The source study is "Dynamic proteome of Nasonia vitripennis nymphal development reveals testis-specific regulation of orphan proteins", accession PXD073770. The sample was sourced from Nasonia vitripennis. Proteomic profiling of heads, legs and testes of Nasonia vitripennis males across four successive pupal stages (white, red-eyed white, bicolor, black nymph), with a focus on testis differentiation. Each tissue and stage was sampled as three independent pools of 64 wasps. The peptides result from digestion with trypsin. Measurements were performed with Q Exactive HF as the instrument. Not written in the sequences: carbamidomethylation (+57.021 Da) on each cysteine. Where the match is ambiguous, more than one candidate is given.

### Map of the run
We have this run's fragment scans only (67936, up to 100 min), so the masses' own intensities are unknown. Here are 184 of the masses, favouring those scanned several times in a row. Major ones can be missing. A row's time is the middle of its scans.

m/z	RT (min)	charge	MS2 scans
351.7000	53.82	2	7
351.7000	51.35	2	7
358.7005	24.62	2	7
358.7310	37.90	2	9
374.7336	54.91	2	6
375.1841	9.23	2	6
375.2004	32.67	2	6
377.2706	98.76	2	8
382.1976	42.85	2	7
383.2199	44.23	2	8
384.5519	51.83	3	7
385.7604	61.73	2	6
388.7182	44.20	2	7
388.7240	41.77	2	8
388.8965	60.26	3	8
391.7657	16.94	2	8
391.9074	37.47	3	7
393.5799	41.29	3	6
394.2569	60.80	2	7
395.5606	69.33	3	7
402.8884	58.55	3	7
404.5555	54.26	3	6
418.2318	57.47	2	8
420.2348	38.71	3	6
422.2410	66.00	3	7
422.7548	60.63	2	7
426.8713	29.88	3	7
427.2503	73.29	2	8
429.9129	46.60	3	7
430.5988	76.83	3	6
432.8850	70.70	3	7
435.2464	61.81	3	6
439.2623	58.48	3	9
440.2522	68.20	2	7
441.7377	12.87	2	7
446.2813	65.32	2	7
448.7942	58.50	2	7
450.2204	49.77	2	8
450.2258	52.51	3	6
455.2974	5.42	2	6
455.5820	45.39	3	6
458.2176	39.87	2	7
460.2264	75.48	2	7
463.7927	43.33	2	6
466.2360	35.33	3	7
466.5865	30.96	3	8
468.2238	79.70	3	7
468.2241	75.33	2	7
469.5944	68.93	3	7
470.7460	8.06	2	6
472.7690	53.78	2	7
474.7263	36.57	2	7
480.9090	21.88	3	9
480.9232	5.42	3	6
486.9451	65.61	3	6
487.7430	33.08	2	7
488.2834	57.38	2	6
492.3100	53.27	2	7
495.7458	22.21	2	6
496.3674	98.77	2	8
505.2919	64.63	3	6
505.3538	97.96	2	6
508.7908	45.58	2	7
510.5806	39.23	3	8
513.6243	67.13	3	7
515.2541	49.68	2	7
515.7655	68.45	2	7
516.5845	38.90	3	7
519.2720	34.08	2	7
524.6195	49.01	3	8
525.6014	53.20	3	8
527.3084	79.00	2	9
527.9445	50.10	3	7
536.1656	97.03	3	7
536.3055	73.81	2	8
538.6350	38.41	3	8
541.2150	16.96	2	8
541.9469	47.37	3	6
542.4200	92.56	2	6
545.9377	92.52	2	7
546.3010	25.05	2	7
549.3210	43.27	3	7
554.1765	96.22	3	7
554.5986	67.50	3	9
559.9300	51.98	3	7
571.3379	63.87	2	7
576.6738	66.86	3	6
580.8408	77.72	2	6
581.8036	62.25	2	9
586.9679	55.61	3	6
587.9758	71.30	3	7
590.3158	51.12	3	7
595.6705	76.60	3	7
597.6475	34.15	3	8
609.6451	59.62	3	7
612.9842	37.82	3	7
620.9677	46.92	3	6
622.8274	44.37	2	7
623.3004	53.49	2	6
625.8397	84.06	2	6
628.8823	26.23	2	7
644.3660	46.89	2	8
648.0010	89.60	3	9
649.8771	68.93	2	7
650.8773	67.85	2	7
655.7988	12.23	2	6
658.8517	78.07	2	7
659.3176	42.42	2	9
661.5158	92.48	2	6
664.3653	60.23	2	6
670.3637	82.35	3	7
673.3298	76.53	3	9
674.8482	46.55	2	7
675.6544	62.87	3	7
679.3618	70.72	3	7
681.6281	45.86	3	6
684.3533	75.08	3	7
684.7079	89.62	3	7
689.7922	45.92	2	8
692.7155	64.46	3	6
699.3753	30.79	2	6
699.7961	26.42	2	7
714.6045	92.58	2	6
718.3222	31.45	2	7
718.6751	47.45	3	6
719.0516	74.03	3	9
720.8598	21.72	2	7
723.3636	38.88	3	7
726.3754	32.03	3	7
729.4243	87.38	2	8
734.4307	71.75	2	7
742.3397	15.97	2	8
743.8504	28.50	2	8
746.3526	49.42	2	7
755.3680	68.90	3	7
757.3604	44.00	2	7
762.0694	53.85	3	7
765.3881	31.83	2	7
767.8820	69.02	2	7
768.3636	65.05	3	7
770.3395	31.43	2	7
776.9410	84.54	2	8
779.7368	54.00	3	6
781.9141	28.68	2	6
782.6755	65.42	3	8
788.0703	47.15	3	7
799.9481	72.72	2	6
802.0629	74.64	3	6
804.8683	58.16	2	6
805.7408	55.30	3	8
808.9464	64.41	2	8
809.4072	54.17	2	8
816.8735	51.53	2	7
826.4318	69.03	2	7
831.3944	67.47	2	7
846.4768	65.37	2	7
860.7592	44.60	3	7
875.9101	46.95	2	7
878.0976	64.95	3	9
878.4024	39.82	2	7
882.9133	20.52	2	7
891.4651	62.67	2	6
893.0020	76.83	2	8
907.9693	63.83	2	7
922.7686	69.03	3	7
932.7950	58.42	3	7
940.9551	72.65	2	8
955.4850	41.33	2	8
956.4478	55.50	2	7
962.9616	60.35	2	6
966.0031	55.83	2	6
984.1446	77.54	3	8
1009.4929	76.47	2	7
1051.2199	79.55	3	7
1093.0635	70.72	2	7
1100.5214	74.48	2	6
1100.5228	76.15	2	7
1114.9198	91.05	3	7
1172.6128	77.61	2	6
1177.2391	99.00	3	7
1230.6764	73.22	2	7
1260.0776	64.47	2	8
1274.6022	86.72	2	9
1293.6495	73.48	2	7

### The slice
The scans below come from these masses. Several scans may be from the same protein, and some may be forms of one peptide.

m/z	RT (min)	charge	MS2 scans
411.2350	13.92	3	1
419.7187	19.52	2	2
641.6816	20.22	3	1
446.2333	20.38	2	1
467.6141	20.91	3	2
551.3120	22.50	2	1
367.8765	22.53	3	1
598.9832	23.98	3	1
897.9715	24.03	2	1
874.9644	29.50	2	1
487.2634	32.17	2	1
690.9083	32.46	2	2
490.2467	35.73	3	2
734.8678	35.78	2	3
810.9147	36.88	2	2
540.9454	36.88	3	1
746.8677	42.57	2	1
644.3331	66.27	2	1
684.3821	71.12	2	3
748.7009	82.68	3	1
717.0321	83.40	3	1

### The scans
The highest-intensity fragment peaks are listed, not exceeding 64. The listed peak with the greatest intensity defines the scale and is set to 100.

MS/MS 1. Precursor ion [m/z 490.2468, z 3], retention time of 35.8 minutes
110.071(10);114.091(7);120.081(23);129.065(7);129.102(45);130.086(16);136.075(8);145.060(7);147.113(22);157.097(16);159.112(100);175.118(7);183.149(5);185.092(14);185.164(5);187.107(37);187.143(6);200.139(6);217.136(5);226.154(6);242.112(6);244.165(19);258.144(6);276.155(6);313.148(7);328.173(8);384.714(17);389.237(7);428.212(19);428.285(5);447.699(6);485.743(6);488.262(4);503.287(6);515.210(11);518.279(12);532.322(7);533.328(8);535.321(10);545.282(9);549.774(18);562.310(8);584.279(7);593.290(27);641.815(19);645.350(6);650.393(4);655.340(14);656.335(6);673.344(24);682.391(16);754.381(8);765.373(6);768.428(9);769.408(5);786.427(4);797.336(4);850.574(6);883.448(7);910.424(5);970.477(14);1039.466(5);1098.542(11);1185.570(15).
Call: SVPSGASDLHELEK
Probability: 99%
Other contenders: none
Source protein: MICOS complex subunit MIC60 (100123668, A0A7M7LUE4)
Peaks accounted for: 147.11 (y1) | 276.16 (y2) | 389.24 (y3) | 518.28 (y4) | 655.34 (y5) | 328.17 (y5++) | 768.43 (y6) | 384.71 (y6++) | 883.45 (y7) | 970.48 (y8) | 485.74 (y8++) | 1098.54 (y10) | 549.77 (y10++) | 1185.57 (y11) | 593.29 (y11++) | 641.82 (y12++) | 187.11 (b2) | 428.21 (b5) | 129.10 (y1-H2O) | 130.09 (y1-NH3) | 258.14 (y2-H2O) | 584.28 (y11-H2O++) | 159.11 (a2) | 129.07 (int(GA)) | 145.06 (int(SG)) | 157.10 (int(PS-CO)) | 185.09 (int(PS)) | 242.11 (int(PSG)) | 313.15 (int(PSGA)) | 515.21 (int(PSGASD)) | 110.07 (imm H)

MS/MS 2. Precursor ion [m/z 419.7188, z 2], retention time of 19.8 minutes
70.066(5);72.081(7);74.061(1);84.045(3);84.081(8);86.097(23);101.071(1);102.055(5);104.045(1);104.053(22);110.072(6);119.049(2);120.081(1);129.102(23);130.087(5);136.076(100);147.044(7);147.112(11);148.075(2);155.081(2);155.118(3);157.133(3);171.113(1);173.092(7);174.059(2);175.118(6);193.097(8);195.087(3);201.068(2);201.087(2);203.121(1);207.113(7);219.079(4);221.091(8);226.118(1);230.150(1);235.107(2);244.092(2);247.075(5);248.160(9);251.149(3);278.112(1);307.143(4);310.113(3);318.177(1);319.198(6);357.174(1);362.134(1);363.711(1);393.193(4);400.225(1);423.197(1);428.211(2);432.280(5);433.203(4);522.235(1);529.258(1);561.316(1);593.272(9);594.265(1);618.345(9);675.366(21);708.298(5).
Call: YGGELATK
Probability: 99%
Other contenders: none
Source protein: MICOS complex subunit MIC60 (100123668, A0A7M7LUE4)
Peaks accounted for: 147.11 (y1) | 248.16 (y2) | 319.20 (y3) | 432.28 (y4) | 618.35 (y6) | 675.37 (y7) | 221.09 (b2) | 278.11 (b3) | 129.10 (y1-H2O) | 130.09 (y1-NH3) | 230.15 (y2-H2O) | 193.10 (a2) | 155.08 (int(AT-H2O)) | 173.09 (int(AT)) | 244.09 (int(GGE)) | 357.17 (int(GGEL)) | 74.06 (imm T) | 84.05 (imm E-H2O) | 84.08 (imm K-NH3) | 86.10 (imm L/I) | 102.06 (imm E) | 136.08 (imm Y)
Probable second peptide in the scan: MDAESMR/2 at m/z 420.17, with 175.12 (y1) | 247.08 (b2) | 393.19 (y3) | 522.24 (y4) | 593.27 (y5) | 708.30 (y6)

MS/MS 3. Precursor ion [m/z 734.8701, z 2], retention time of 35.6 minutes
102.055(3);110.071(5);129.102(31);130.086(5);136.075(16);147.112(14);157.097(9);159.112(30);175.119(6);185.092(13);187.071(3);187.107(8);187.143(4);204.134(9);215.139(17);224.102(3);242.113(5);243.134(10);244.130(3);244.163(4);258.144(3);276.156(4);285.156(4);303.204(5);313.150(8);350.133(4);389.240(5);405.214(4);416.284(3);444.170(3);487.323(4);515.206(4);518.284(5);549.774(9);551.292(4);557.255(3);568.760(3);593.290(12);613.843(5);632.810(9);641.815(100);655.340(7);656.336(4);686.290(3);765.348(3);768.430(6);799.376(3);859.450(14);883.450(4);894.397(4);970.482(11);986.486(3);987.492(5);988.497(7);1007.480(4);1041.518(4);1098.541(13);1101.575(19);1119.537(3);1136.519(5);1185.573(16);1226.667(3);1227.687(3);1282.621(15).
The same neutral mass as scan 1, at another charge and at about the same time. Recurring here: that scan's y6, y7, y8, y10, y10++, y11, y11++ and y12++.
Call: SVPSGASDLHELEK
Probability: 99%
Other contenders: none
Source protein: MICOS complex subunit MIC60 (100123668, A0A7M7LUE4)
Peaks accounted for: 147.11 (y1) | 276.16 (y2) | 389.24 (y3) | 518.28 (y4) | 655.34 (y5) | 768.43 (y6) | 883.45 (y7) | 970.48 (y8) | 1041.52 (y9) | 1098.54 (y10) | 549.77 (y10++) | 1185.57 (y11) | 593.29 (y11++) | 1282.62 (y12) | 641.82 (y12++) | 187.11 (b2) | 129.10 (y1-H2O) | 130.09 (y1-NH3) | 258.14 (y2-H2O) | 632.81 (y12-H2O++) | 159.11 (a2) | 157.10 (int(PS-CO)) | 185.09 (int(PS)) | 215.14 (int(EL-CO)) | 224.10 (int(PSG-H2O)) | 242.11 (int(PSG)) | 243.13 (int(EL)) | 313.15 (int(PSGA)) | 515.21 (int(PSGASD)) | 102.06 (imm E) | 110.07 (imm H)

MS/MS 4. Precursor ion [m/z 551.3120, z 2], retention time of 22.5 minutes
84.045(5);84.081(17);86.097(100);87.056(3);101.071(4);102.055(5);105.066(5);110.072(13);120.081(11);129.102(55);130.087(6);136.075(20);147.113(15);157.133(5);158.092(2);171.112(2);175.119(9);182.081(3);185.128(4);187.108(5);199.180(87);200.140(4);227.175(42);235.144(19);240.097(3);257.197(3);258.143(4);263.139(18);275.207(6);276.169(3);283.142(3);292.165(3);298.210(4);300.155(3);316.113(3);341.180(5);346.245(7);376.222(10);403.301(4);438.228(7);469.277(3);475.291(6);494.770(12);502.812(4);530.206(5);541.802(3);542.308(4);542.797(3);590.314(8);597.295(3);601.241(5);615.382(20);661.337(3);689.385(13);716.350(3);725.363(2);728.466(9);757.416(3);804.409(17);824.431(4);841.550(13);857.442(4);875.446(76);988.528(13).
Call: ILADVDEAKK
Probability: 99%
Other contenders: none
Source protein: MICOS complex subunit MIC60 (100123668, A0A7M7LUE4)
Peaks accounted for: 147.11 (y1) | 275.21 (y2) | 346.25 (y3) | 475.29 (y4) | 590.31 (y5) | 689.39 (y6) | 804.41 (y7) | 875.45 (y8) | 438.23 (y8++) | 988.53 (y9) | 494.77 (y9++) | 227.18 (b2) | 298.21 (b3) | 129.10 (y1-H2O) | 130.09 (y1-NH3) | 257.20 (y2-H2O) | 857.44 (y8-H2O) | 199.18 (a2) | 542.31 (prec-H2O++) | 542.80 (prec-NH3++) | 157.13 (int(LA-CO)) | 185.13 (int(LA)) | 200.14 (int(AK)) | 300.16 (int(LAD)) | 316.11 (int(DEA)) | 84.05 (imm E-H2O) | 84.08 (imm K-NH3) | 86.10 (imm L/I) | 102.06 (imm E)

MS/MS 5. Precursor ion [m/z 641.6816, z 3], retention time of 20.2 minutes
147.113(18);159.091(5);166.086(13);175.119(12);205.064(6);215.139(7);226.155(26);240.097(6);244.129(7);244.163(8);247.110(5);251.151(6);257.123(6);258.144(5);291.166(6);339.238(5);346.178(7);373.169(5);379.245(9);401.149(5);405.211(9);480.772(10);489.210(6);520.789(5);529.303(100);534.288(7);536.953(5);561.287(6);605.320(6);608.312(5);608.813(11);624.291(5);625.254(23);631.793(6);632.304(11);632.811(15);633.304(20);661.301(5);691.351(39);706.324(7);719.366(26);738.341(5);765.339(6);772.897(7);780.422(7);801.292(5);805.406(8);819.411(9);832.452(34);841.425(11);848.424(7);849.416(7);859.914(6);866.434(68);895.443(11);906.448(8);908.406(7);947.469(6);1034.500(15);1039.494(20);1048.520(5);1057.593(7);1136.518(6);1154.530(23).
Call: KLHGSIDDPKINATTGQK
Probability: 99%
Other contenders: none
Source protein: MICOS complex subunit MIC60 (100123668, A0A7M7LUE4)
Peaks accounted for: 147.11 (y1) | 534.29 (y5) | 605.32 (y6) | 719.37 (y7) | 832.45 (y8) | 480.77 (y9++) | 1057.59 (y10) | 529.30 (y10++) | 772.90 (y15++) | 841.43 (y16++) | 561.29 (y16+++) | 379.25 (b3) | 866.43 (b8) | 258.14 (y2-NH3) | 520.79 (y10-NH3++) | 848.42 (b8-H2O) | 849.42 (b8-NH3) | 226.16 (int(PK)) | 251.15 (int(LH)) | 339.24 (int(PKI)) | 373.17 (int(GSID))
Probable second peptide in the scan: KDGSDYVINGSK/2 at m/z 641.82, with 244.13 (b2) | 291.17 (y3) | 405.21 (y4) | 765.34 (b7) | 780.42 (y7) | 1136.52 (b11) | 1154.53 (y11)

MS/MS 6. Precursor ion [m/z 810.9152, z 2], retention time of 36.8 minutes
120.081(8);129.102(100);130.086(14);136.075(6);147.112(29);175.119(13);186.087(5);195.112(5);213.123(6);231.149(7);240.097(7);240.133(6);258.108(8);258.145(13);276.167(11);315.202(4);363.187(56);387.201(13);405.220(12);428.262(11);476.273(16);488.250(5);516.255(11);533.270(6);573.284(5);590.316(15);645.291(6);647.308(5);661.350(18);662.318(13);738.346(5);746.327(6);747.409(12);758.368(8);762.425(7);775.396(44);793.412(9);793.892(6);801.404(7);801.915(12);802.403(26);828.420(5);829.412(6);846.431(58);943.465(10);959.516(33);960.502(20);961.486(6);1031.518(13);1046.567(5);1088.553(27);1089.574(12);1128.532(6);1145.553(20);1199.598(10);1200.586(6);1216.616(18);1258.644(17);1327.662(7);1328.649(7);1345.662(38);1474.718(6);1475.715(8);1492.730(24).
Call: KFEQELANANISEK
Probability: 99%
Other contenders: none
Source protein: MICOS complex subunit MIC60 (100123668, A0A7M7LUE4)
Peaks accounted for: 147.11 (y1) | 363.19 (y3) | 476.27 (y4) | 590.32 (y5) | 661.35 (y6) | 959.52 (y9) | 1088.55 (y10) | 1216.62 (y11) | 1492.73 (y13) | 276.17 (b2) | 405.22 (b3) | 533.27 (b4) | 662.32 (b5) | 775.40 (b6) | 846.43 (b7) | 1031.52 (b9) | 516.26 (b9++) | 1145.55 (b10) | 573.28 (b10++) | 1258.64 (b11) | 1345.66 (b12) | 1474.72 (b13) | 129.10 (y1-H2O) | 130.09 (y1-NH3) | 258.15 (y2-H2O) | 1199.60 (y11-NH3) | 1475.72 (y13-NH3) | 738.35 (y13-NH3++) | 387.20 (b3-H2O) | 645.29 (b5-NH3) | 758.37 (b6-NH3) | 828.42 (b7-H2O) | 829.41 (b7-NH3) | 943.47 (b8-NH3) | 1128.53 (b10-NH3) | 1327.66 (b12-H2O) | 1328.65 (b12-NH3) | 801.92 (prec-H2O++) | 802.40 (prec-NH3++) | 186.09 (int(AN)) | 240.10 (int(EQ-H2O)) | 258.11 (int(EQ)) | 120.08 (imm F)

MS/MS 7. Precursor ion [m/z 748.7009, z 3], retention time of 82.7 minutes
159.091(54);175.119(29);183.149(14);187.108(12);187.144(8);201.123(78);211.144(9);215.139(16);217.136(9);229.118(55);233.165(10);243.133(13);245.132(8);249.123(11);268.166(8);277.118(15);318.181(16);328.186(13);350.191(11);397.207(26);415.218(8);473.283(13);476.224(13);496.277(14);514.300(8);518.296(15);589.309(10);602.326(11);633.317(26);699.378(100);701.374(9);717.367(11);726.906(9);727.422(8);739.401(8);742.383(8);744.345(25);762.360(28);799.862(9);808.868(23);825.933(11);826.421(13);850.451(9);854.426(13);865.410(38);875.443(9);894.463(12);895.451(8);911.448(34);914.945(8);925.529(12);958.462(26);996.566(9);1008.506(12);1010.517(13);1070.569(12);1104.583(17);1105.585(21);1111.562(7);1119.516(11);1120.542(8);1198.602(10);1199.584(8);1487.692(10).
Call: DIVSVIESSDSTVGHQIWDR with an M+1 precursor
Probability: 99%
Other contenders: none
Source protein: MICOS complex subunit MIC60 (100123668, A0A7M7LUE4)
Peaks accounted for: 175.12 (y1) | 476.22 (y3) | 589.31 (y4) | 717.37 (y5) | 854.43 (y6) | 911.45 (y7) | 1010.52 (y8) | 1111.56 (y9) | 1198.60 (y10) | 1487.69 (y13) | 744.35 (y13++) | 808.87 (y14++) | 865.41 (y15++) | 914.95 (y16++) | 958.46 (y17++) | 229.12 (b2) | 328.19 (b3) | 415.22 (b4) | 799.86 (y14-H2O++) | 397.21 (b4-H2O) | 496.28 (b5-H2O) | 875.44 (b17-H2O++) | 201.12 (a2) | 187.11 (int(VS)) | 215.14 (int(IE-CO)) | 243.13 (int(IE)) | 159.09 (imm W)

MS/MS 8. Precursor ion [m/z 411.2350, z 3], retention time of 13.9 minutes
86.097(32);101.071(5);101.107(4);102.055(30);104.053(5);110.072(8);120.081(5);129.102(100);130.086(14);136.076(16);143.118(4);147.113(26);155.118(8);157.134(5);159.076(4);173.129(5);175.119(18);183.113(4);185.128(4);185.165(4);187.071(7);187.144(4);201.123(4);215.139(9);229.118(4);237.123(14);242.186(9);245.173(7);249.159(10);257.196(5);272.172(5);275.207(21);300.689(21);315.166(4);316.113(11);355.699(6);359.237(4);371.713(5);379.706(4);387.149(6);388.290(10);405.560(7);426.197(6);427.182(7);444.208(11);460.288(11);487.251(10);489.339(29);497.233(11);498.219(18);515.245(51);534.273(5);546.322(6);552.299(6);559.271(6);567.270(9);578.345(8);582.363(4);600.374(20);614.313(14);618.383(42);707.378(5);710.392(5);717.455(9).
Call: KADEAVETLKK
Probability: 99%
Other contenders: none
Source protein: MICOS complex subunit MIC60 (100123668, A0A7M7LUE4)
Peaks accounted for: 147.11 (y1) | 275.21 (y2) | 388.29 (y3) | 489.34 (y4) | 245.17 (y4++) | 618.38 (y5) | 717.46 (y6) | 552.30 (y10++) | 315.17 (b3) | 444.21 (b4) | 515.25 (b5) | 614.31 (b6) | 129.10 (y1-H2O) | 130.09 (y1-NH3) | 257.20 (y2-H2O) | 600.37 (y5-H2O) | 300.69 (y5-H2O++) | 183.11 (b2-NH3) | 426.20 (b4-H2O) | 427.18 (b4-NH3) | 497.23 (b5-H2O) | 498.22 (b5-NH3) | 101.11 (a1) | 487.25 (a5) | 405.56 (prec-NH3+++) | 159.08 (int(AD-CO)) | 187.07 (int(AD)) | 187.14 (int(TL-CO)) | 201.12 (int(VE-CO)) | 215.14 (int(TL)) | 229.12 (int(VE)) | 242.19 (int(LK)) | 316.11 (int(ADE)) | 387.15 (int(ADEA)) | 86.10 (imm L/I) | 102.06 (imm E)

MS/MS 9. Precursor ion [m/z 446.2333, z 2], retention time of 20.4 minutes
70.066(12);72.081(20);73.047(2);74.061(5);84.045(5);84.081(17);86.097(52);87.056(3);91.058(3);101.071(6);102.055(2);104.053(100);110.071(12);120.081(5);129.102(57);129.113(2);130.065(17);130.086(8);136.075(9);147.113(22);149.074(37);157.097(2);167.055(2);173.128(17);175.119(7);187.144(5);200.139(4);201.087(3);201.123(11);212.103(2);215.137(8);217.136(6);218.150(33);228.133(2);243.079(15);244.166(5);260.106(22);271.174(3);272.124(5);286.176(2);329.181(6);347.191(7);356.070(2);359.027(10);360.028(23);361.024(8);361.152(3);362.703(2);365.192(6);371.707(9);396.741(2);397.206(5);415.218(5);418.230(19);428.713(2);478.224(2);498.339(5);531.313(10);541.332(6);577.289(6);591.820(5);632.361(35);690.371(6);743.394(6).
Call: MQTIAEAK
Probability: 99%
Other contenders: none
Source protein: MICOS complex subunit MIC60 (100123668, A0A7M7LUE4)
Peaks accounted for: 147.11 (y1) | 218.15 (y2) | 347.19 (y3) | 418.23 (y4) | 531.31 (y5) | 632.36 (y6) | 260.11 (b2) | 361.15 (b3) | 129.10 (y1-H2O) | 130.09 (y1-NH3) | 200.14 (y2-H2O) | 201.12 (y2-NH3) | 329.18 (y3-H2O) | 743.39 (y7-NH3) | 371.71 (y7-H2O++) | 243.08 (b2-NH3) | 187.14 (int(TI-CO)) | 201.09 (int(AE)) | 215.14 (int(TI)) | 272.12 (int(AEA)) | 286.18 (int(TIA)) | 415.22 (int(TIAE)) | 74.06 (imm T) | 84.05 (imm E-H2O) | 84.08 (imm K-NH3) | 86.10 (imm L/I) | 101.07 (imm Q) | 102.06 (imm E) | 104.05 (imm M)

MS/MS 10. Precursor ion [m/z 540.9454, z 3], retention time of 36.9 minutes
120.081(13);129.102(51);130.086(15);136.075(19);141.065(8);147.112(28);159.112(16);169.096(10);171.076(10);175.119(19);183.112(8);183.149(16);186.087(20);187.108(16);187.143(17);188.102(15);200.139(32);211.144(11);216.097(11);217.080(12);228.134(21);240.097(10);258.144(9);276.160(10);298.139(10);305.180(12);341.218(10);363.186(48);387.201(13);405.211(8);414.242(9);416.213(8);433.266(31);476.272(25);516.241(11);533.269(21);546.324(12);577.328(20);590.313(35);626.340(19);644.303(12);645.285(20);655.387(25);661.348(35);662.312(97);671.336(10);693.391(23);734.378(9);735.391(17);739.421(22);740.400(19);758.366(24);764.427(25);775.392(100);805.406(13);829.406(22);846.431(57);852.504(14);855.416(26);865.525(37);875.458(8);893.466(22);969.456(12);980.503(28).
The same neutral mass as scan 6, at another charge and at about the same time. Recurring here: scan 6's b5, b6, b7, y1, y3, y4, y5 and y6.
Call: KFEQELANANISEK
Probability: 99%
Other contenders: none
Source protein: MICOS complex subunit MIC60 (100123668, A0A7M7LUE4)
Peaks accounted for: 147.11 (y1) | 363.19 (y3) | 476.27 (y4) | 590.31 (y5) | 661.35 (y6) | 405.21 (b3) | 533.27 (b4) | 662.31 (b5) | 775.39 (b6) | 846.43 (b7) | 129.10 (y1-H2O) | 130.09 (y1-NH3) | 258.14 (y2-H2O) | 387.20 (b3-H2O) | 516.24 (b4-NH3) | 644.30 (b5-H2O) | 645.29 (b5-NH3) | 758.37 (b6-NH3) | 829.41 (b7-NH3) | 186.09 (int(AN)) | 200.14 (int(NI-CO)) | 217.08 (int(SE)) | 228.13 (int(NI)) | 120.08 (imm F)
Probable second peptide in the scan: VSEAFIQTGK/2 at m/z 540.29, with 187.11 (b2) | 305.18 (y3) | 546.32 (y5) | 693.39 (y6) | 764.43 (y7) | 893.47 (y8) | 980.50 (y9)

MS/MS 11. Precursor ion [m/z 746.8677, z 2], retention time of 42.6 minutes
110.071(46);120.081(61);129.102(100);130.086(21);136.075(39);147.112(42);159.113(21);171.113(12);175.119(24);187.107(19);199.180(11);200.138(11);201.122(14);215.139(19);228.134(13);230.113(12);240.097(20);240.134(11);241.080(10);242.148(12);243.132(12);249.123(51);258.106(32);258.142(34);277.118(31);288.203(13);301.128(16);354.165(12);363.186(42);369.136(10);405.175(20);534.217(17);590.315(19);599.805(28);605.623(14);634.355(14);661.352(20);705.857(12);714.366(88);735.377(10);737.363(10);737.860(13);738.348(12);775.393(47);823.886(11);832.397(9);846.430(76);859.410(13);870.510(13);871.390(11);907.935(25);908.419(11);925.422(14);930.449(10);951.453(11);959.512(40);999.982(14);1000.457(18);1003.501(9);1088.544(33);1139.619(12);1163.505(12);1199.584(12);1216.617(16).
Compared with scan 10, this peptide measures about 128.09 Da lighter. Shared peaks include scan 10's y1, y3, y5 and y6. Moved by the same mass: scan 10's b3 to 277.12 (b2 here), b4 to 405.18 (b3 here), b5 to 534.22 (b4 here).
Call: FEQELANANISEK
Probability: 99%
Other contenders: none
Source protein: MICOS complex subunit MIC60 (100123668, A0A7M7LUE4)
Peaks accounted for: 147.11 (y1) | 363.19 (y3) | 590.32 (y5) | 661.35 (y6) | 775.39 (y7) | 846.43 (y8) | 959.51 (y9) | 1088.54 (y10) | 1216.62 (y11) | 277.12 (b2) | 405.18 (b3) | 534.22 (b4) | 129.10 (y1-H2O) | 130.09 (y1-NH3) | 258.14 (y2-H2O) | 599.81 (y11-H2O++) | 249.12 (a2) | 737.86 (prec-H2O++) | 738.35 (prec-NH3++) | 200.14 (int(NI-CO)) | 201.12 (int(IS)) | 215.14 (int(EL-CO)) | 228.13 (int(NI)) | 230.11 (int(EQ-CO)) | 240.10 (int(EQ-H2O)) | 243.13 (int(EL)) | 258.11 (int(EQ)) | 120.08 (imm F)

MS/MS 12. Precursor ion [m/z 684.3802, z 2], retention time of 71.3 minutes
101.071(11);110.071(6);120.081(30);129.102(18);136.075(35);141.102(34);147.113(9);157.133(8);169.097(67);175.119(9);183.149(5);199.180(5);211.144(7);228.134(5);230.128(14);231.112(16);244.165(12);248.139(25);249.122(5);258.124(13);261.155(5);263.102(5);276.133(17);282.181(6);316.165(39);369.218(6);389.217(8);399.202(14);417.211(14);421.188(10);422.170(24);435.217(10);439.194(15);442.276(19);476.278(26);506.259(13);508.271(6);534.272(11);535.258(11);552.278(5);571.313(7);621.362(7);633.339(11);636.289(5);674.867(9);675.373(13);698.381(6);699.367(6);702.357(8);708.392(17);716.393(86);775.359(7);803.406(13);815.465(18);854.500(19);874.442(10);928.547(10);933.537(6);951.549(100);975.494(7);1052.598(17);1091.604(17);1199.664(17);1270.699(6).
Call: PAFTPPALELSPK
Probability: 98%
Other contenders: none
Source protein: MICOS complex subunit MIC60 (100123668, A0A7M7LUE4)
Peaks accounted for: 147.11 (y1) | 244.17 (y2) | 854.50 (y8) | 951.55 (y9) | 476.28 (y9++) | 1052.60 (y10) | 1199.66 (y11) | 1270.70 (y12) | 169.10 (b2) | 316.17 (b3) | 417.21 (b4) | 129.10 (y1-H2O) | 933.54 (y9-H2O) | 399.20 (b4-H2O) | 141.10 (a2) | 389.22 (a4) | 675.37 (prec-H2O++) | 231.11 (int(FT-H2O)) | 249.12 (int(FT)) | 282.18 (int(PAL)) | 621.36 (int(PPALEL)) | 120.08 (imm F)
Probable second peptide in the scan: QFYLVPLASSNK/2 at m/z 683.87, with 261.16 (y2) | 276.13 (b2) | 435.22 (y4) | 439.19 (b3) | 506.26 (y5) | 552.28 (b4) | 716.39 (y7) | 815.47 (y8) | 928.55 (y9) | 1091.60 (y10)

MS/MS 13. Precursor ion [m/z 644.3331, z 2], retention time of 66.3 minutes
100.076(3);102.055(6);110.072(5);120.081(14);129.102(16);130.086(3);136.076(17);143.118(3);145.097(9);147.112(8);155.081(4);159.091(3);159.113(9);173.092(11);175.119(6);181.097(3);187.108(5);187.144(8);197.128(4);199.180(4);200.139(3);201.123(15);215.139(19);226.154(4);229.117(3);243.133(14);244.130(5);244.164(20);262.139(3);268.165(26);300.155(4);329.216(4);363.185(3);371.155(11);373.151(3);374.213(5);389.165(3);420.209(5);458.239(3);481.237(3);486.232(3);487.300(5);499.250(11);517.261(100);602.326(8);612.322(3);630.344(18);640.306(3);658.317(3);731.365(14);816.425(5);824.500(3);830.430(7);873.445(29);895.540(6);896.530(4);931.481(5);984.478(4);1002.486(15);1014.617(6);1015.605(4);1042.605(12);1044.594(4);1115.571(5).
Call: ATLEGWIPGTDK
Probability: 99%
Other contenders: none
Source protein: MICOS complex subunit MIC60 (100123668, A0A7M7LUE4)
Peaks accounted for: 147.11 (y1) | 262.14 (y2) | 363.19 (y3) | 420.21 (y4) | 517.26 (y5) | 630.34 (y6) | 816.43 (y7) | 873.45 (y8) | 1002.49 (y9) | 1115.57 (y10) | 173.09 (b2) | 658.32 (b6) | 129.10 (y1-H2O) | 130.09 (y1-NH3) | 244.13 (y2-H2O) | 499.25 (y5-H2O) | 984.48 (y9-H2O) | 155.08 (b2-H2O) | 268.17 (b3-H2O) | 640.31 (b6-H2O) | 145.10 (a2) | 187.14 (int(TL-CO)) | 197.13 (int(TL-H2O)) | 215.14 (int(TL)) | 243.13 (int(LE)) | 300.16 (int(LEG)) | 371.16 (int(PGTD)) | 373.15 (int(EGW)) | 486.23 (int(LEGW)) | 102.06 (imm E) | 159.09 (imm W)

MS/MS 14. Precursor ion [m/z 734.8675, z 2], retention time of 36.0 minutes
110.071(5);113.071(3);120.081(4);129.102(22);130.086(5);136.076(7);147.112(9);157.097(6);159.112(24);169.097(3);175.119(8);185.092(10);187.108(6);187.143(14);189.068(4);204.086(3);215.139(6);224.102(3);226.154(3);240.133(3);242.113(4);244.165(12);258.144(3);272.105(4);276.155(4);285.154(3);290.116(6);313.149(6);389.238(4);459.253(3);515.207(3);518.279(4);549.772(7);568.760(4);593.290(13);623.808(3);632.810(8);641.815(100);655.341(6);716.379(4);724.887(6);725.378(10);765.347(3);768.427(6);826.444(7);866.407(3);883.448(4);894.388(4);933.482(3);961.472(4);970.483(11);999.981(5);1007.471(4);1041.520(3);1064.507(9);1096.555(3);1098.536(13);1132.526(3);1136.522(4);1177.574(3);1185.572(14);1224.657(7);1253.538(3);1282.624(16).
Same neutral mass as scan 1, in a different charge state and at about the same time. Recurring here: that scan's y6, y7, y8, y10, y10++, y11, y11++ and y12++.
Call: SVPSGASDLHELEK
Probability: 99%
Other contenders: none
Source protein: MICOS complex subunit MIC60 (100123668, A0A7M7LUE4)
Peaks accounted for: 147.11 (y1) | 276.16 (y2) | 389.24 (y3) | 518.28 (y4) | 655.34 (y5) | 768.43 (y6) | 883.45 (y7) | 970.48 (y8) | 1041.52 (y9) | 1098.54 (y10) | 549.77 (y10++) | 1185.57 (y11) | 593.29 (y11++) | 1282.62 (y12) | 641.82 (y12++) | 187.11 (b2) | 129.10 (y1-H2O) | 130.09 (y1-NH3) | 258.14 (y2-H2O) | 632.81 (y12-H2O++) | 169.10 (b2-H2O) | 159.11 (a2) | 157.10 (int(PS-CO)) | 185.09 (int(PS)) | 224.10 (int(PSG-H2O)) | 242.11 (int(PSG)) | 313.15 (int(PSGA)) | 515.21 (int(PSGASD)) | 110.07 (imm H)

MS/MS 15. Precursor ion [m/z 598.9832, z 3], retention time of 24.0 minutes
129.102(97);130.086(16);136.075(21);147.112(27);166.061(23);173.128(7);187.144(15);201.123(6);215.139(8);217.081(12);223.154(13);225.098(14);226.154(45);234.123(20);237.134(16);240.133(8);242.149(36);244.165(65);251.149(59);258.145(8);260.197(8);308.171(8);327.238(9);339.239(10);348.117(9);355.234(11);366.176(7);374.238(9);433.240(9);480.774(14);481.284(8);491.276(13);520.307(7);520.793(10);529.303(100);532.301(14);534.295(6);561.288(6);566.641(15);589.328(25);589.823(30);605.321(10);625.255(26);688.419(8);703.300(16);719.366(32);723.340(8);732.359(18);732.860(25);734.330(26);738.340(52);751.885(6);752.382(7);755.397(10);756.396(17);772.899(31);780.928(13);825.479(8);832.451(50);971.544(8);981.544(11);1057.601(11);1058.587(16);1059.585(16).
Against scan 5, this peptide measures about 128.10 Da lighter. Recurring here: scan 5's y6, y7, y8, y9++, y10, y10++, y15++ and y16+++. Shifted by that mass: that scan's b3 to 251.15 (b2 here), b8 to 738.34 (b7 here).
Call: LHGSIDDPKINATTGQK
Probability: 99%
Other contenders: none
Source protein: MICOS complex subunit MIC60 (100123668, A0A7M7LUE4)
Peaks accounted for: 147.11 (y1) | 433.24 (y4) | 605.32 (y6) | 719.37 (y7) | 832.45 (y8) | 480.77 (y9++) | 1057.60 (y10) | 529.30 (y10++) | 772.90 (y15++) | 561.29 (y16+++) | 251.15 (b2) | 308.17 (b3) | 738.34 (b7) | 129.10 (y1-H2O) | 130.09 (y1-NH3) | 258.15 (y2-NH3) | 520.79 (y10-NH3++) | 751.89 (b15-H2O++) | 752.38 (b15-NH3++) | 223.15 (a2) | 339.24 (int(PKI))
Probable second peptide in the scan: HSEIQQVNLK/2 at m/z 598.32, with 225.10 (b2) | 260.20 (y2) | 374.24 (y3) | 723.34 (b6) | 971.54 (y8) | 1058.59 (y9)

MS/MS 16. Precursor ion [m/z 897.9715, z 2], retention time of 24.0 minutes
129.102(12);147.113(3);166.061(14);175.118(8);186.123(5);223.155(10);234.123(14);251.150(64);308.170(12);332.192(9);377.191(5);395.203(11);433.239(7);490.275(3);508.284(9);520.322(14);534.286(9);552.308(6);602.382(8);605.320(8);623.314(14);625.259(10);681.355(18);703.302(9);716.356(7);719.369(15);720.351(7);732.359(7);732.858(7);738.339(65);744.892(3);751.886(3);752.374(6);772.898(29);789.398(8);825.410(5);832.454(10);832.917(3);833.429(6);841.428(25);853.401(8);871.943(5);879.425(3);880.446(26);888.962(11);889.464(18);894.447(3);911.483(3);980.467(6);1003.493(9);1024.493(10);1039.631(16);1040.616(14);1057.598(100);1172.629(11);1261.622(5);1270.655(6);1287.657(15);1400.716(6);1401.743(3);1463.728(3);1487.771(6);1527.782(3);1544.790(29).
Same neutral mass as scan 15, in a different charge state and at about the same time. Recurring here: scan 15's b7, y1, y4, y6, y7, y8, y10 and y15++.
Call: LHGSIDDPKINATTGQK
Probability: 99%
Other contenders: none
Source protein: MICOS complex subunit MIC60 (100123668, A0A7M7LUE4)
Peaks accounted for: 147.11 (y1) | 332.19 (y3) | 433.24 (y4) | 534.29 (y5) | 605.32 (y6) | 719.37 (y7) | 832.45 (y8) | 1057.60 (y10) | 1172.63 (y11) | 1287.66 (y12) | 1487.77 (y14) | 1544.79 (y15) | 772.90 (y15++) | 841.43 (y16++) | 251.15 (b2) | 308.17 (b3) | 395.20 (b4) | 508.28 (b5) | 623.31 (b6) | 738.34 (b7) | 1463.73 (b14) | 129.10 (y1-H2O) | 832.92 (y16-NH3++) | 377.19 (b4-H2O) | 490.28 (b5-H2O) | 751.89 (b15-H2O++) | 752.37 (b15-NH3++) | 223.16 (a2) | 888.96 (prec-H2O++) | 889.46 (prec-NH3++)

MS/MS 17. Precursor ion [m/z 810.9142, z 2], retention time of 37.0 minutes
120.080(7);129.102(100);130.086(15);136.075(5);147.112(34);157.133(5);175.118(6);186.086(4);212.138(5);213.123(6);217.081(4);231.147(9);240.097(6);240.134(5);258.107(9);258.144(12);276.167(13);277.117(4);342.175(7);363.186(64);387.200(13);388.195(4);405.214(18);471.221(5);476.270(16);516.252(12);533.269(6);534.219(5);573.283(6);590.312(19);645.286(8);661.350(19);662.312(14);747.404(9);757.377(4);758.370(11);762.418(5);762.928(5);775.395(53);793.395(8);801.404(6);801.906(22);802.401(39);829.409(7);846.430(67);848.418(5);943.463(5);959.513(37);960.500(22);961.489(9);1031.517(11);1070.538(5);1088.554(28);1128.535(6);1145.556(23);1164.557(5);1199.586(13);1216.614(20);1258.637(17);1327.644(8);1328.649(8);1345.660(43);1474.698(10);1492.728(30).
The same neutral mass as scan 10, at another charge and at about the same time. Recurring here: that scan's b5, b6, b7, y1, y3, y4, y5 and y6.
Call: KFEQELANANISEK
Probability: 99%
Other contenders: none
Source protein: MICOS complex subunit MIC60 (100123668, A0A7M7LUE4)
Peaks accounted for: 147.11 (y1) | 363.19 (y3) | 476.27 (y4) | 590.31 (y5) | 661.35 (y6) | 388.20 (y7++) | 959.51 (y9) | 1088.55 (y10) | 1216.61 (y11) | 1492.73 (y13) | 276.17 (b2) | 405.21 (b3) | 533.27 (b4) | 662.31 (b5) | 775.40 (b6) | 846.43 (b7) | 1031.52 (b9) | 1145.56 (b10) | 573.28 (b10++) | 1258.64 (b11) | 1345.66 (b12) | 1474.70 (b13) | 129.10 (y1-H2O) | 130.09 (y1-NH3) | 258.14 (y2-H2O) | 1070.54 (y10-H2O) | 1199.59 (y11-NH3) | 387.20 (b3-H2O) | 645.29 (b5-NH3) | 757.38 (b6-H2O) | 758.37 (b6-NH3) | 829.41 (b7-NH3) | 1128.54 (b10-NH3) | 1327.64 (b12-H2O) | 1328.65 (b12-NH3) | 747.40 (a6) | 801.91 (prec-H2O++) | 802.40 (prec-NH3++) | 186.09 (int(AN)) | 217.08 (int(SE)) | 240.10 (int(EQ-H2O)) | 258.11 (int(EQ)) | 277.12 (int(FE)) | 534.22 (int(FEQE)) | 120.08 (imm F)

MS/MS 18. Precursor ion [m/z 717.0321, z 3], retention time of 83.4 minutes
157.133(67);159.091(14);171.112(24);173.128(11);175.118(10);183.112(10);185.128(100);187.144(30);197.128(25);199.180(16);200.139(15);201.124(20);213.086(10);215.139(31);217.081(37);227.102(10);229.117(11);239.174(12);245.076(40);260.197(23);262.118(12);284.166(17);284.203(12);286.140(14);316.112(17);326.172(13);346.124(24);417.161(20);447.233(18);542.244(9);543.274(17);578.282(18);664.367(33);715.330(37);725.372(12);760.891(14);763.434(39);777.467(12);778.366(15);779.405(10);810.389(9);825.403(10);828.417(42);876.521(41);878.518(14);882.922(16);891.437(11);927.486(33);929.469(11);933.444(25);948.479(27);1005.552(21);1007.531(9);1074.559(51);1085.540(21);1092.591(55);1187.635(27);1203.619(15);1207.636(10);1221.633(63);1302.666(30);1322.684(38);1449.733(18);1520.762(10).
Call: LAVTDEAFDLFVLHMYHK
Probability: 99%
Other contenders: none
Source protein: MICOS complex subunit MIC60 (100123668, A0A7M7LUE4)
Peaks accounted for: 447.23 (y3) | 578.28 (y4) | 715.33 (y5) | 828.42 (y6) | 927.49 (y7) | 1074.56 (y8) | 1187.64 (y9) | 1302.67 (y10) | 1449.73 (y11) | 725.37 (y11++) | 1520.76 (y12) | 760.89 (y12++) | 825.40 (y13++) | 882.92 (y14++) | 185.13 (b2) | 933.44 (b16++) | 157.13 (a2) | 316.11 (int(DEA)) | 346.12 (int(TDE)) | 417.16 (int(TDEA))

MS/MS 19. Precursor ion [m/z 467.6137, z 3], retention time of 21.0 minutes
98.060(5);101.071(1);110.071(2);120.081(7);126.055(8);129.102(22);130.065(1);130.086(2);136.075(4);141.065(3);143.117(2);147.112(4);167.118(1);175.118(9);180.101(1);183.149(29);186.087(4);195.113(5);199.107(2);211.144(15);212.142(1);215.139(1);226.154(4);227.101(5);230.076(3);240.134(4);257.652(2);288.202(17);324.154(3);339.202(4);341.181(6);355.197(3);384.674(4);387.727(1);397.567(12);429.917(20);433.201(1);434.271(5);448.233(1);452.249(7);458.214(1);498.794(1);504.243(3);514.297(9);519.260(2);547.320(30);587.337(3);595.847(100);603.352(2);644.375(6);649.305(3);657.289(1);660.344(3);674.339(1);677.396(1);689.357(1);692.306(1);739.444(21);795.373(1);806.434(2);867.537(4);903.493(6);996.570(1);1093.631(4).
Call: LPPPEKPKPELR
Probability: 99%
Other contenders: none
Source protein: MICOS complex subunit MIC60 (100123668, A0A7M7LUE4)
Peaks accounted for: 175.12 (y1) | 288.20 (y2) | 514.30 (y4) | 257.65 (y4++) | 739.44 (y6) | 867.54 (y7) | 434.27 (y7++) | 498.79 (y8++) | 1093.63 (y9) | 547.32 (y9++) | 595.85 (y10++) | 397.57 (y10+++) | 644.38 (y11++) | 429.92 (y11+++) | 211.14 (b2) | 587.34 (y10-NH3++) | 183.15 (a2) | 167.12 (int(PP-CO)) | 195.11 (int(PP)) | 199.11 (int(PE-CO)) | 226.15 (int(KP)) | 227.10 (int(PE)) | 324.15 (int(PPE)) | 355.20 (int(PEK)) | 452.25 (int(PPEK)) | 677.40 (int(PPEKPK))

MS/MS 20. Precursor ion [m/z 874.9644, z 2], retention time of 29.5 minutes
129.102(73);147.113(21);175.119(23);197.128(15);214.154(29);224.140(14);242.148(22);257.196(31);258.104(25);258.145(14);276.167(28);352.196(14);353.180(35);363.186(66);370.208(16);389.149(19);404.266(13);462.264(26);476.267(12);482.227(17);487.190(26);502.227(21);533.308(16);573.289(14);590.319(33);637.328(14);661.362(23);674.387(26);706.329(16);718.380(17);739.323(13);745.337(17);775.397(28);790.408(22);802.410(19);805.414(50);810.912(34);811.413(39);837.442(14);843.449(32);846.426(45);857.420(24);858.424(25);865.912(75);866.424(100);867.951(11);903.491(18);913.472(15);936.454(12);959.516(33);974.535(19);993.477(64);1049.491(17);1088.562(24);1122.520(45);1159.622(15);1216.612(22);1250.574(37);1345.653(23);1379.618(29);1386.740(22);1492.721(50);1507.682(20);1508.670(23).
Compared with scan 6, the neutral mass is about 128.10 Da heavier. Shared peaks include that scan's y1, y3, y4, y5, y9, y11 and y13. Moved by the same mass: scan 6's b2 to 404.27 (b3 here), b3 to 533.31 (b4 here), b4 to 661.36 (b5 here), b5 to 790.41 (b6 here), b6 to 903.49 (b7 here).
Call: KKFEQELANANISEK
Probability: 99%
Other contenders: none
Source protein: MICOS complex subunit MIC60 (100123668, A0A7M7LUE4)
Peaks accounted for: 147.11 (y1) | 363.19 (y3) | 476.27 (y4) | 590.32 (y5) | 775.40 (y7) | 846.43 (y8) | 959.52 (y9) | 1216.61 (y11) | 1345.65 (y12) | 1492.72 (y13) | 810.91 (y14++) | 257.20 (b2) | 404.27 (b3) | 533.31 (b4) | 661.36 (b5) | 790.41 (b6) | 903.49 (b7) | 974.54 (b8) | 1088.56 (b9) | 1159.62 (b10) | 637.33 (b11++) | 1386.74 (b12) | 129.10 (y1-H2O) | 258.15 (y2-H2O) | 573.29 (y5-NH3) | 802.41 (y14-NH3++) | 811.41 (y14++ iso1)
Probable second peptide in the scan: QLQEQEGMSQQSVTR/2 at m/z 874.91, with 175.12 (y1) | 242.15 (b2) | 276.17 (y2) | 370.21 (b3) | 462.26 (y4) | 718.38 (y6) | 805.41 (y7) | 936.45 (y8) | 993.48 (y9) | 1122.52 (y10) | 1250.57 (y11) | 1379.62 (y12) | 1507.68 (y13)

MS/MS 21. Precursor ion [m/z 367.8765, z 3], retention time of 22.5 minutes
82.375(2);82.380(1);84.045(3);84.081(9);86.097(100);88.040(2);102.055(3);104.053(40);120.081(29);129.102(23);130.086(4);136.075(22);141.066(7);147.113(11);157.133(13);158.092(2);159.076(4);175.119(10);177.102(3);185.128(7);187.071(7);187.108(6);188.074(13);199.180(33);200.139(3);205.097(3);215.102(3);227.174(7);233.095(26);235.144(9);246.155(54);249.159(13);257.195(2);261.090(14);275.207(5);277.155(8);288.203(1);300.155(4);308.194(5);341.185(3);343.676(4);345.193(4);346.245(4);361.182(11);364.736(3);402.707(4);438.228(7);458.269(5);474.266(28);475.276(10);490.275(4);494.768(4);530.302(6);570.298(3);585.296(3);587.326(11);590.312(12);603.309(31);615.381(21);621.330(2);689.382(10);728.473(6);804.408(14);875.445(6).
The same neutral mass as scan 4, at another charge and at about the same time. Shared peaks include that scan's y2, y3, y5, y6, y7, y8, y8++ and y9++.
Call: ILADVDEAKK
Probability: 99%
Other contenders: none
Source protein: MICOS complex subunit MIC60 (100123668, A0A7M7LUE4)
Peaks accounted for: 147.11 (y1) | 275.21 (y2) | 346.25 (y3) | 590.31 (y5) | 689.38 (y6) | 345.19 (y6++) | 804.41 (y7) | 402.71 (y7++) | 875.45 (y8) | 438.23 (y8++) | 494.77 (y9++) | 227.17 (b2) | 129.10 (y1-H2O) | 130.09 (y1-NH3) | 257.20 (y2-H2O) | 199.18 (a2) | 300.16 (int(LAD)) | 84.05 (imm E-H2O) | 84.08 (imm K-NH3) | 86.10 (imm L/I) | 88.04 (imm D) | 102.06 (imm E)

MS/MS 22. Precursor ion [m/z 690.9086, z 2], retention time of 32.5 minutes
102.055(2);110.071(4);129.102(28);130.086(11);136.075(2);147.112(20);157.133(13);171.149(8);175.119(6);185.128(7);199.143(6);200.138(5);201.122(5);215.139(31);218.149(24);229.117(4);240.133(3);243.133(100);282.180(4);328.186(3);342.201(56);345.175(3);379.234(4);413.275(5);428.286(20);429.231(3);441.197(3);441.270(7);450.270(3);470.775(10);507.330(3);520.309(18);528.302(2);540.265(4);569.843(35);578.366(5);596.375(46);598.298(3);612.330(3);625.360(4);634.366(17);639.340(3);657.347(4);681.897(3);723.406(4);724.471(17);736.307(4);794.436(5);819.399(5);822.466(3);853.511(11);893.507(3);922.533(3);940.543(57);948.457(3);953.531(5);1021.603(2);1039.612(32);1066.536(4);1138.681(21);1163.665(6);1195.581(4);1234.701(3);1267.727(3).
Call: IEVVSEKPAPIAK
Probability: 99%
Other contenders: none
Source protein: MICOS complex subunit MIC60 (100123668, A0A7M7LUE4)
Peaks accounted for: 147.11 (y1) | 218.15 (y2) | 428.29 (y4) | 596.38 (y6) | 724.47 (y7) | 853.51 (y8) | 940.54 (y9) | 470.78 (y9++) | 1039.61 (y10) | 520.31 (y10++) | 1138.68 (y11) | 569.84 (y11++) | 1267.73 (y12) | 634.37 (y12++) | 243.13 (b2) | 342.20 (b3) | 441.27 (b4) | 528.30 (b5) | 657.35 (b6) | 953.53 (b9) | 1163.67 (b11) | 1234.70 (b12) | 129.10 (y1-H2O) | 130.09 (y1-NH3) | 200.14 (y2-H2O) | 201.12 (y2-NH3) | 922.53 (y9-H2O) | 1021.60 (y10-H2O) | 625.36 (y12-H2O++) | 215.14 (a2) | 413.28 (a4) | 681.90 (prec-H2O++) | 157.13 (int(IA-CO)) | 171.15 (int(VV-CO)) | 185.13 (int(IA)) | 199.14 (int(VV)) | 229.12 (int(EV)) | 282.18 (int(API)) | 328.19 (int(EVV)) | 345.18 (int(SEK)) | 379.23 (int(PAPI)) | 450.27 (int(PAPIA)) | 102.06 (imm E)

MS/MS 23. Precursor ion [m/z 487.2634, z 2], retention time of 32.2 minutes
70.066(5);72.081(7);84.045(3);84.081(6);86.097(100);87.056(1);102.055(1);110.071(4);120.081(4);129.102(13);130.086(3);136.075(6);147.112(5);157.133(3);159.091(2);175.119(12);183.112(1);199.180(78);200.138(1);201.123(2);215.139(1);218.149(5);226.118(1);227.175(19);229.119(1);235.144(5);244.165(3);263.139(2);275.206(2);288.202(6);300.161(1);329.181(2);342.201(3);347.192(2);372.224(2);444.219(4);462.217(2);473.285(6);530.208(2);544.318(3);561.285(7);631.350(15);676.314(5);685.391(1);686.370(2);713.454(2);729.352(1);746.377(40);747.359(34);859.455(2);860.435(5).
Relative to scan 21, this peptide measures about 128.10 Da lighter. Recurring here: that scan's b2 and y1. Shifted by that mass: scan 21's y3 to 218.15 (y2 here), y5 to 462.22 (y4 here), y6 to 561.29 (y5 here), y7 to 676.31 (y6 here), y8 to 747.36 (y7 here).
Call: ILADVDEAK
Probability: 99%
Other contenders: none
Source protein: MICOS complex subunit MIC60 (100123668, A0A7M7LUE4)
Peaks accounted for: 147.11 (y1) | 218.15 (y2) | 347.19 (y3) | 462.22 (y4) | 561.29 (y5) | 676.31 (y6) | 747.36 (y7) | 860.44 (y8) | 227.18 (b2) | 129.10 (y1-H2O) | 130.09 (y1-NH3) | 200.14 (y2-H2O) | 201.12 (y2-NH3) | 329.18 (y3-H2O) | 199.18 (a2) | 72.08 (imm V) | 84.05 (imm E-H2O) | 84.08 (imm K-NH3) | 86.10 (imm L/I) | 102.06 (imm E)
Probable second peptide in the scan: LIDSAGQIR/2 at m/z 486.78, with 175.12 (y1) | 288.20 (y2) | 342.20 (b3) | 473.29 (y4) | 544.32 (y5) | 631.35 (y6) | 746.38 (y7)

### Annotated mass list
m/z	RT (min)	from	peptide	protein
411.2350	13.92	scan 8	KADEAVETLKK	MICOS complex subunit MIC60 (A0A7M7LUE4)
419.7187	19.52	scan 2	YGGELATK	MICOS complex subunit MIC60 (A0A7M7LUE4)
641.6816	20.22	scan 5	KLHGSIDDPKINATTGQK	MICOS complex subunit MIC60 (A0A7M7LUE4)
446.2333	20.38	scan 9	MQTIAEAK	MICOS complex subunit MIC60 (A0A7M7LUE4)
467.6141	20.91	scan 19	LPPPEKPKPELR	MICOS complex subunit MIC60 (A0A7M7LUE4)
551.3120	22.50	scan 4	ILADVDEAKK	MICOS complex subunit MIC60 (A0A7M7LUE4)
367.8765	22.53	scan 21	ILADVDEAKK	MICOS complex subunit MIC60 (A0A7M7LUE4)
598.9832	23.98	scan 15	LHGSIDDPKINATTGQK	MICOS complex subunit MIC60 (A0A7M7LUE4)
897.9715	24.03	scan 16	LHGSIDDPKINATTGQK	MICOS complex subunit MIC60 (A0A7M7LUE4)
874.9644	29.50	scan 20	KKFEQELANANISEK	MICOS complex subunit MIC60 (A0A7M7LUE4)
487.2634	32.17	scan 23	ILADVDEAK	MICOS complex subunit MIC60 (A0A7M7LUE4)
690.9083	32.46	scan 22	IEVVSEKPAPIAK	MICOS complex subunit MIC60 (A0A7M7LUE4)
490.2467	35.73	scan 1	SVPSGASDLHELEK	MICOS complex subunit MIC60 (A0A7M7LUE4)
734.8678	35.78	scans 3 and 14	SVPSGASDLHELEK	MICOS complex subunit MIC60 (A0A7M7LUE4)
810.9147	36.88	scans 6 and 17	KFEQELANANISEK	MICOS complex subunit MIC60 (A0A7M7LUE4)
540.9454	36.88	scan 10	KFEQELANANISEK	MICOS complex subunit MIC60 (A0A7M7LUE4)
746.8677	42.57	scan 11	FEQELANANISEK	MICOS complex subunit MIC60 (A0A7M7LUE4)
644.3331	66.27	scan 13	ATLEGWIPGTDK	MICOS complex subunit MIC60 (A0A7M7LUE4)
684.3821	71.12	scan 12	PAFTPPALELSPK	MICOS complex subunit MIC60 (A0A7M7LUE4)
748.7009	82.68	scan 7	DIVSVIESSDSTVGHQIWDR with an M+1 precursor	MICOS complex subunit MIC60 (A0A7M7LUE4)
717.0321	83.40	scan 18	LAVTDEAFDLFVLHMYHK	MICOS complex subunit MIC60 (A0A7M7LUE4)

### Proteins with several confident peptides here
- Scans 1, 2, 3, 4, 5, 6, 7, 8, 9, 10, 11, 12, 13, 14, 15, 16, 17, 18, 19, 20, 21, 22 and 23: 17 peptides of MICOS complex subunit MIC60 (100123668, A0A7M7LUE4). These scans cover residues 101-112, 172-196, 205-217, 222-243, 261-280, 298-325, 335-358, 388-405 and 416-423 of its 755 residues.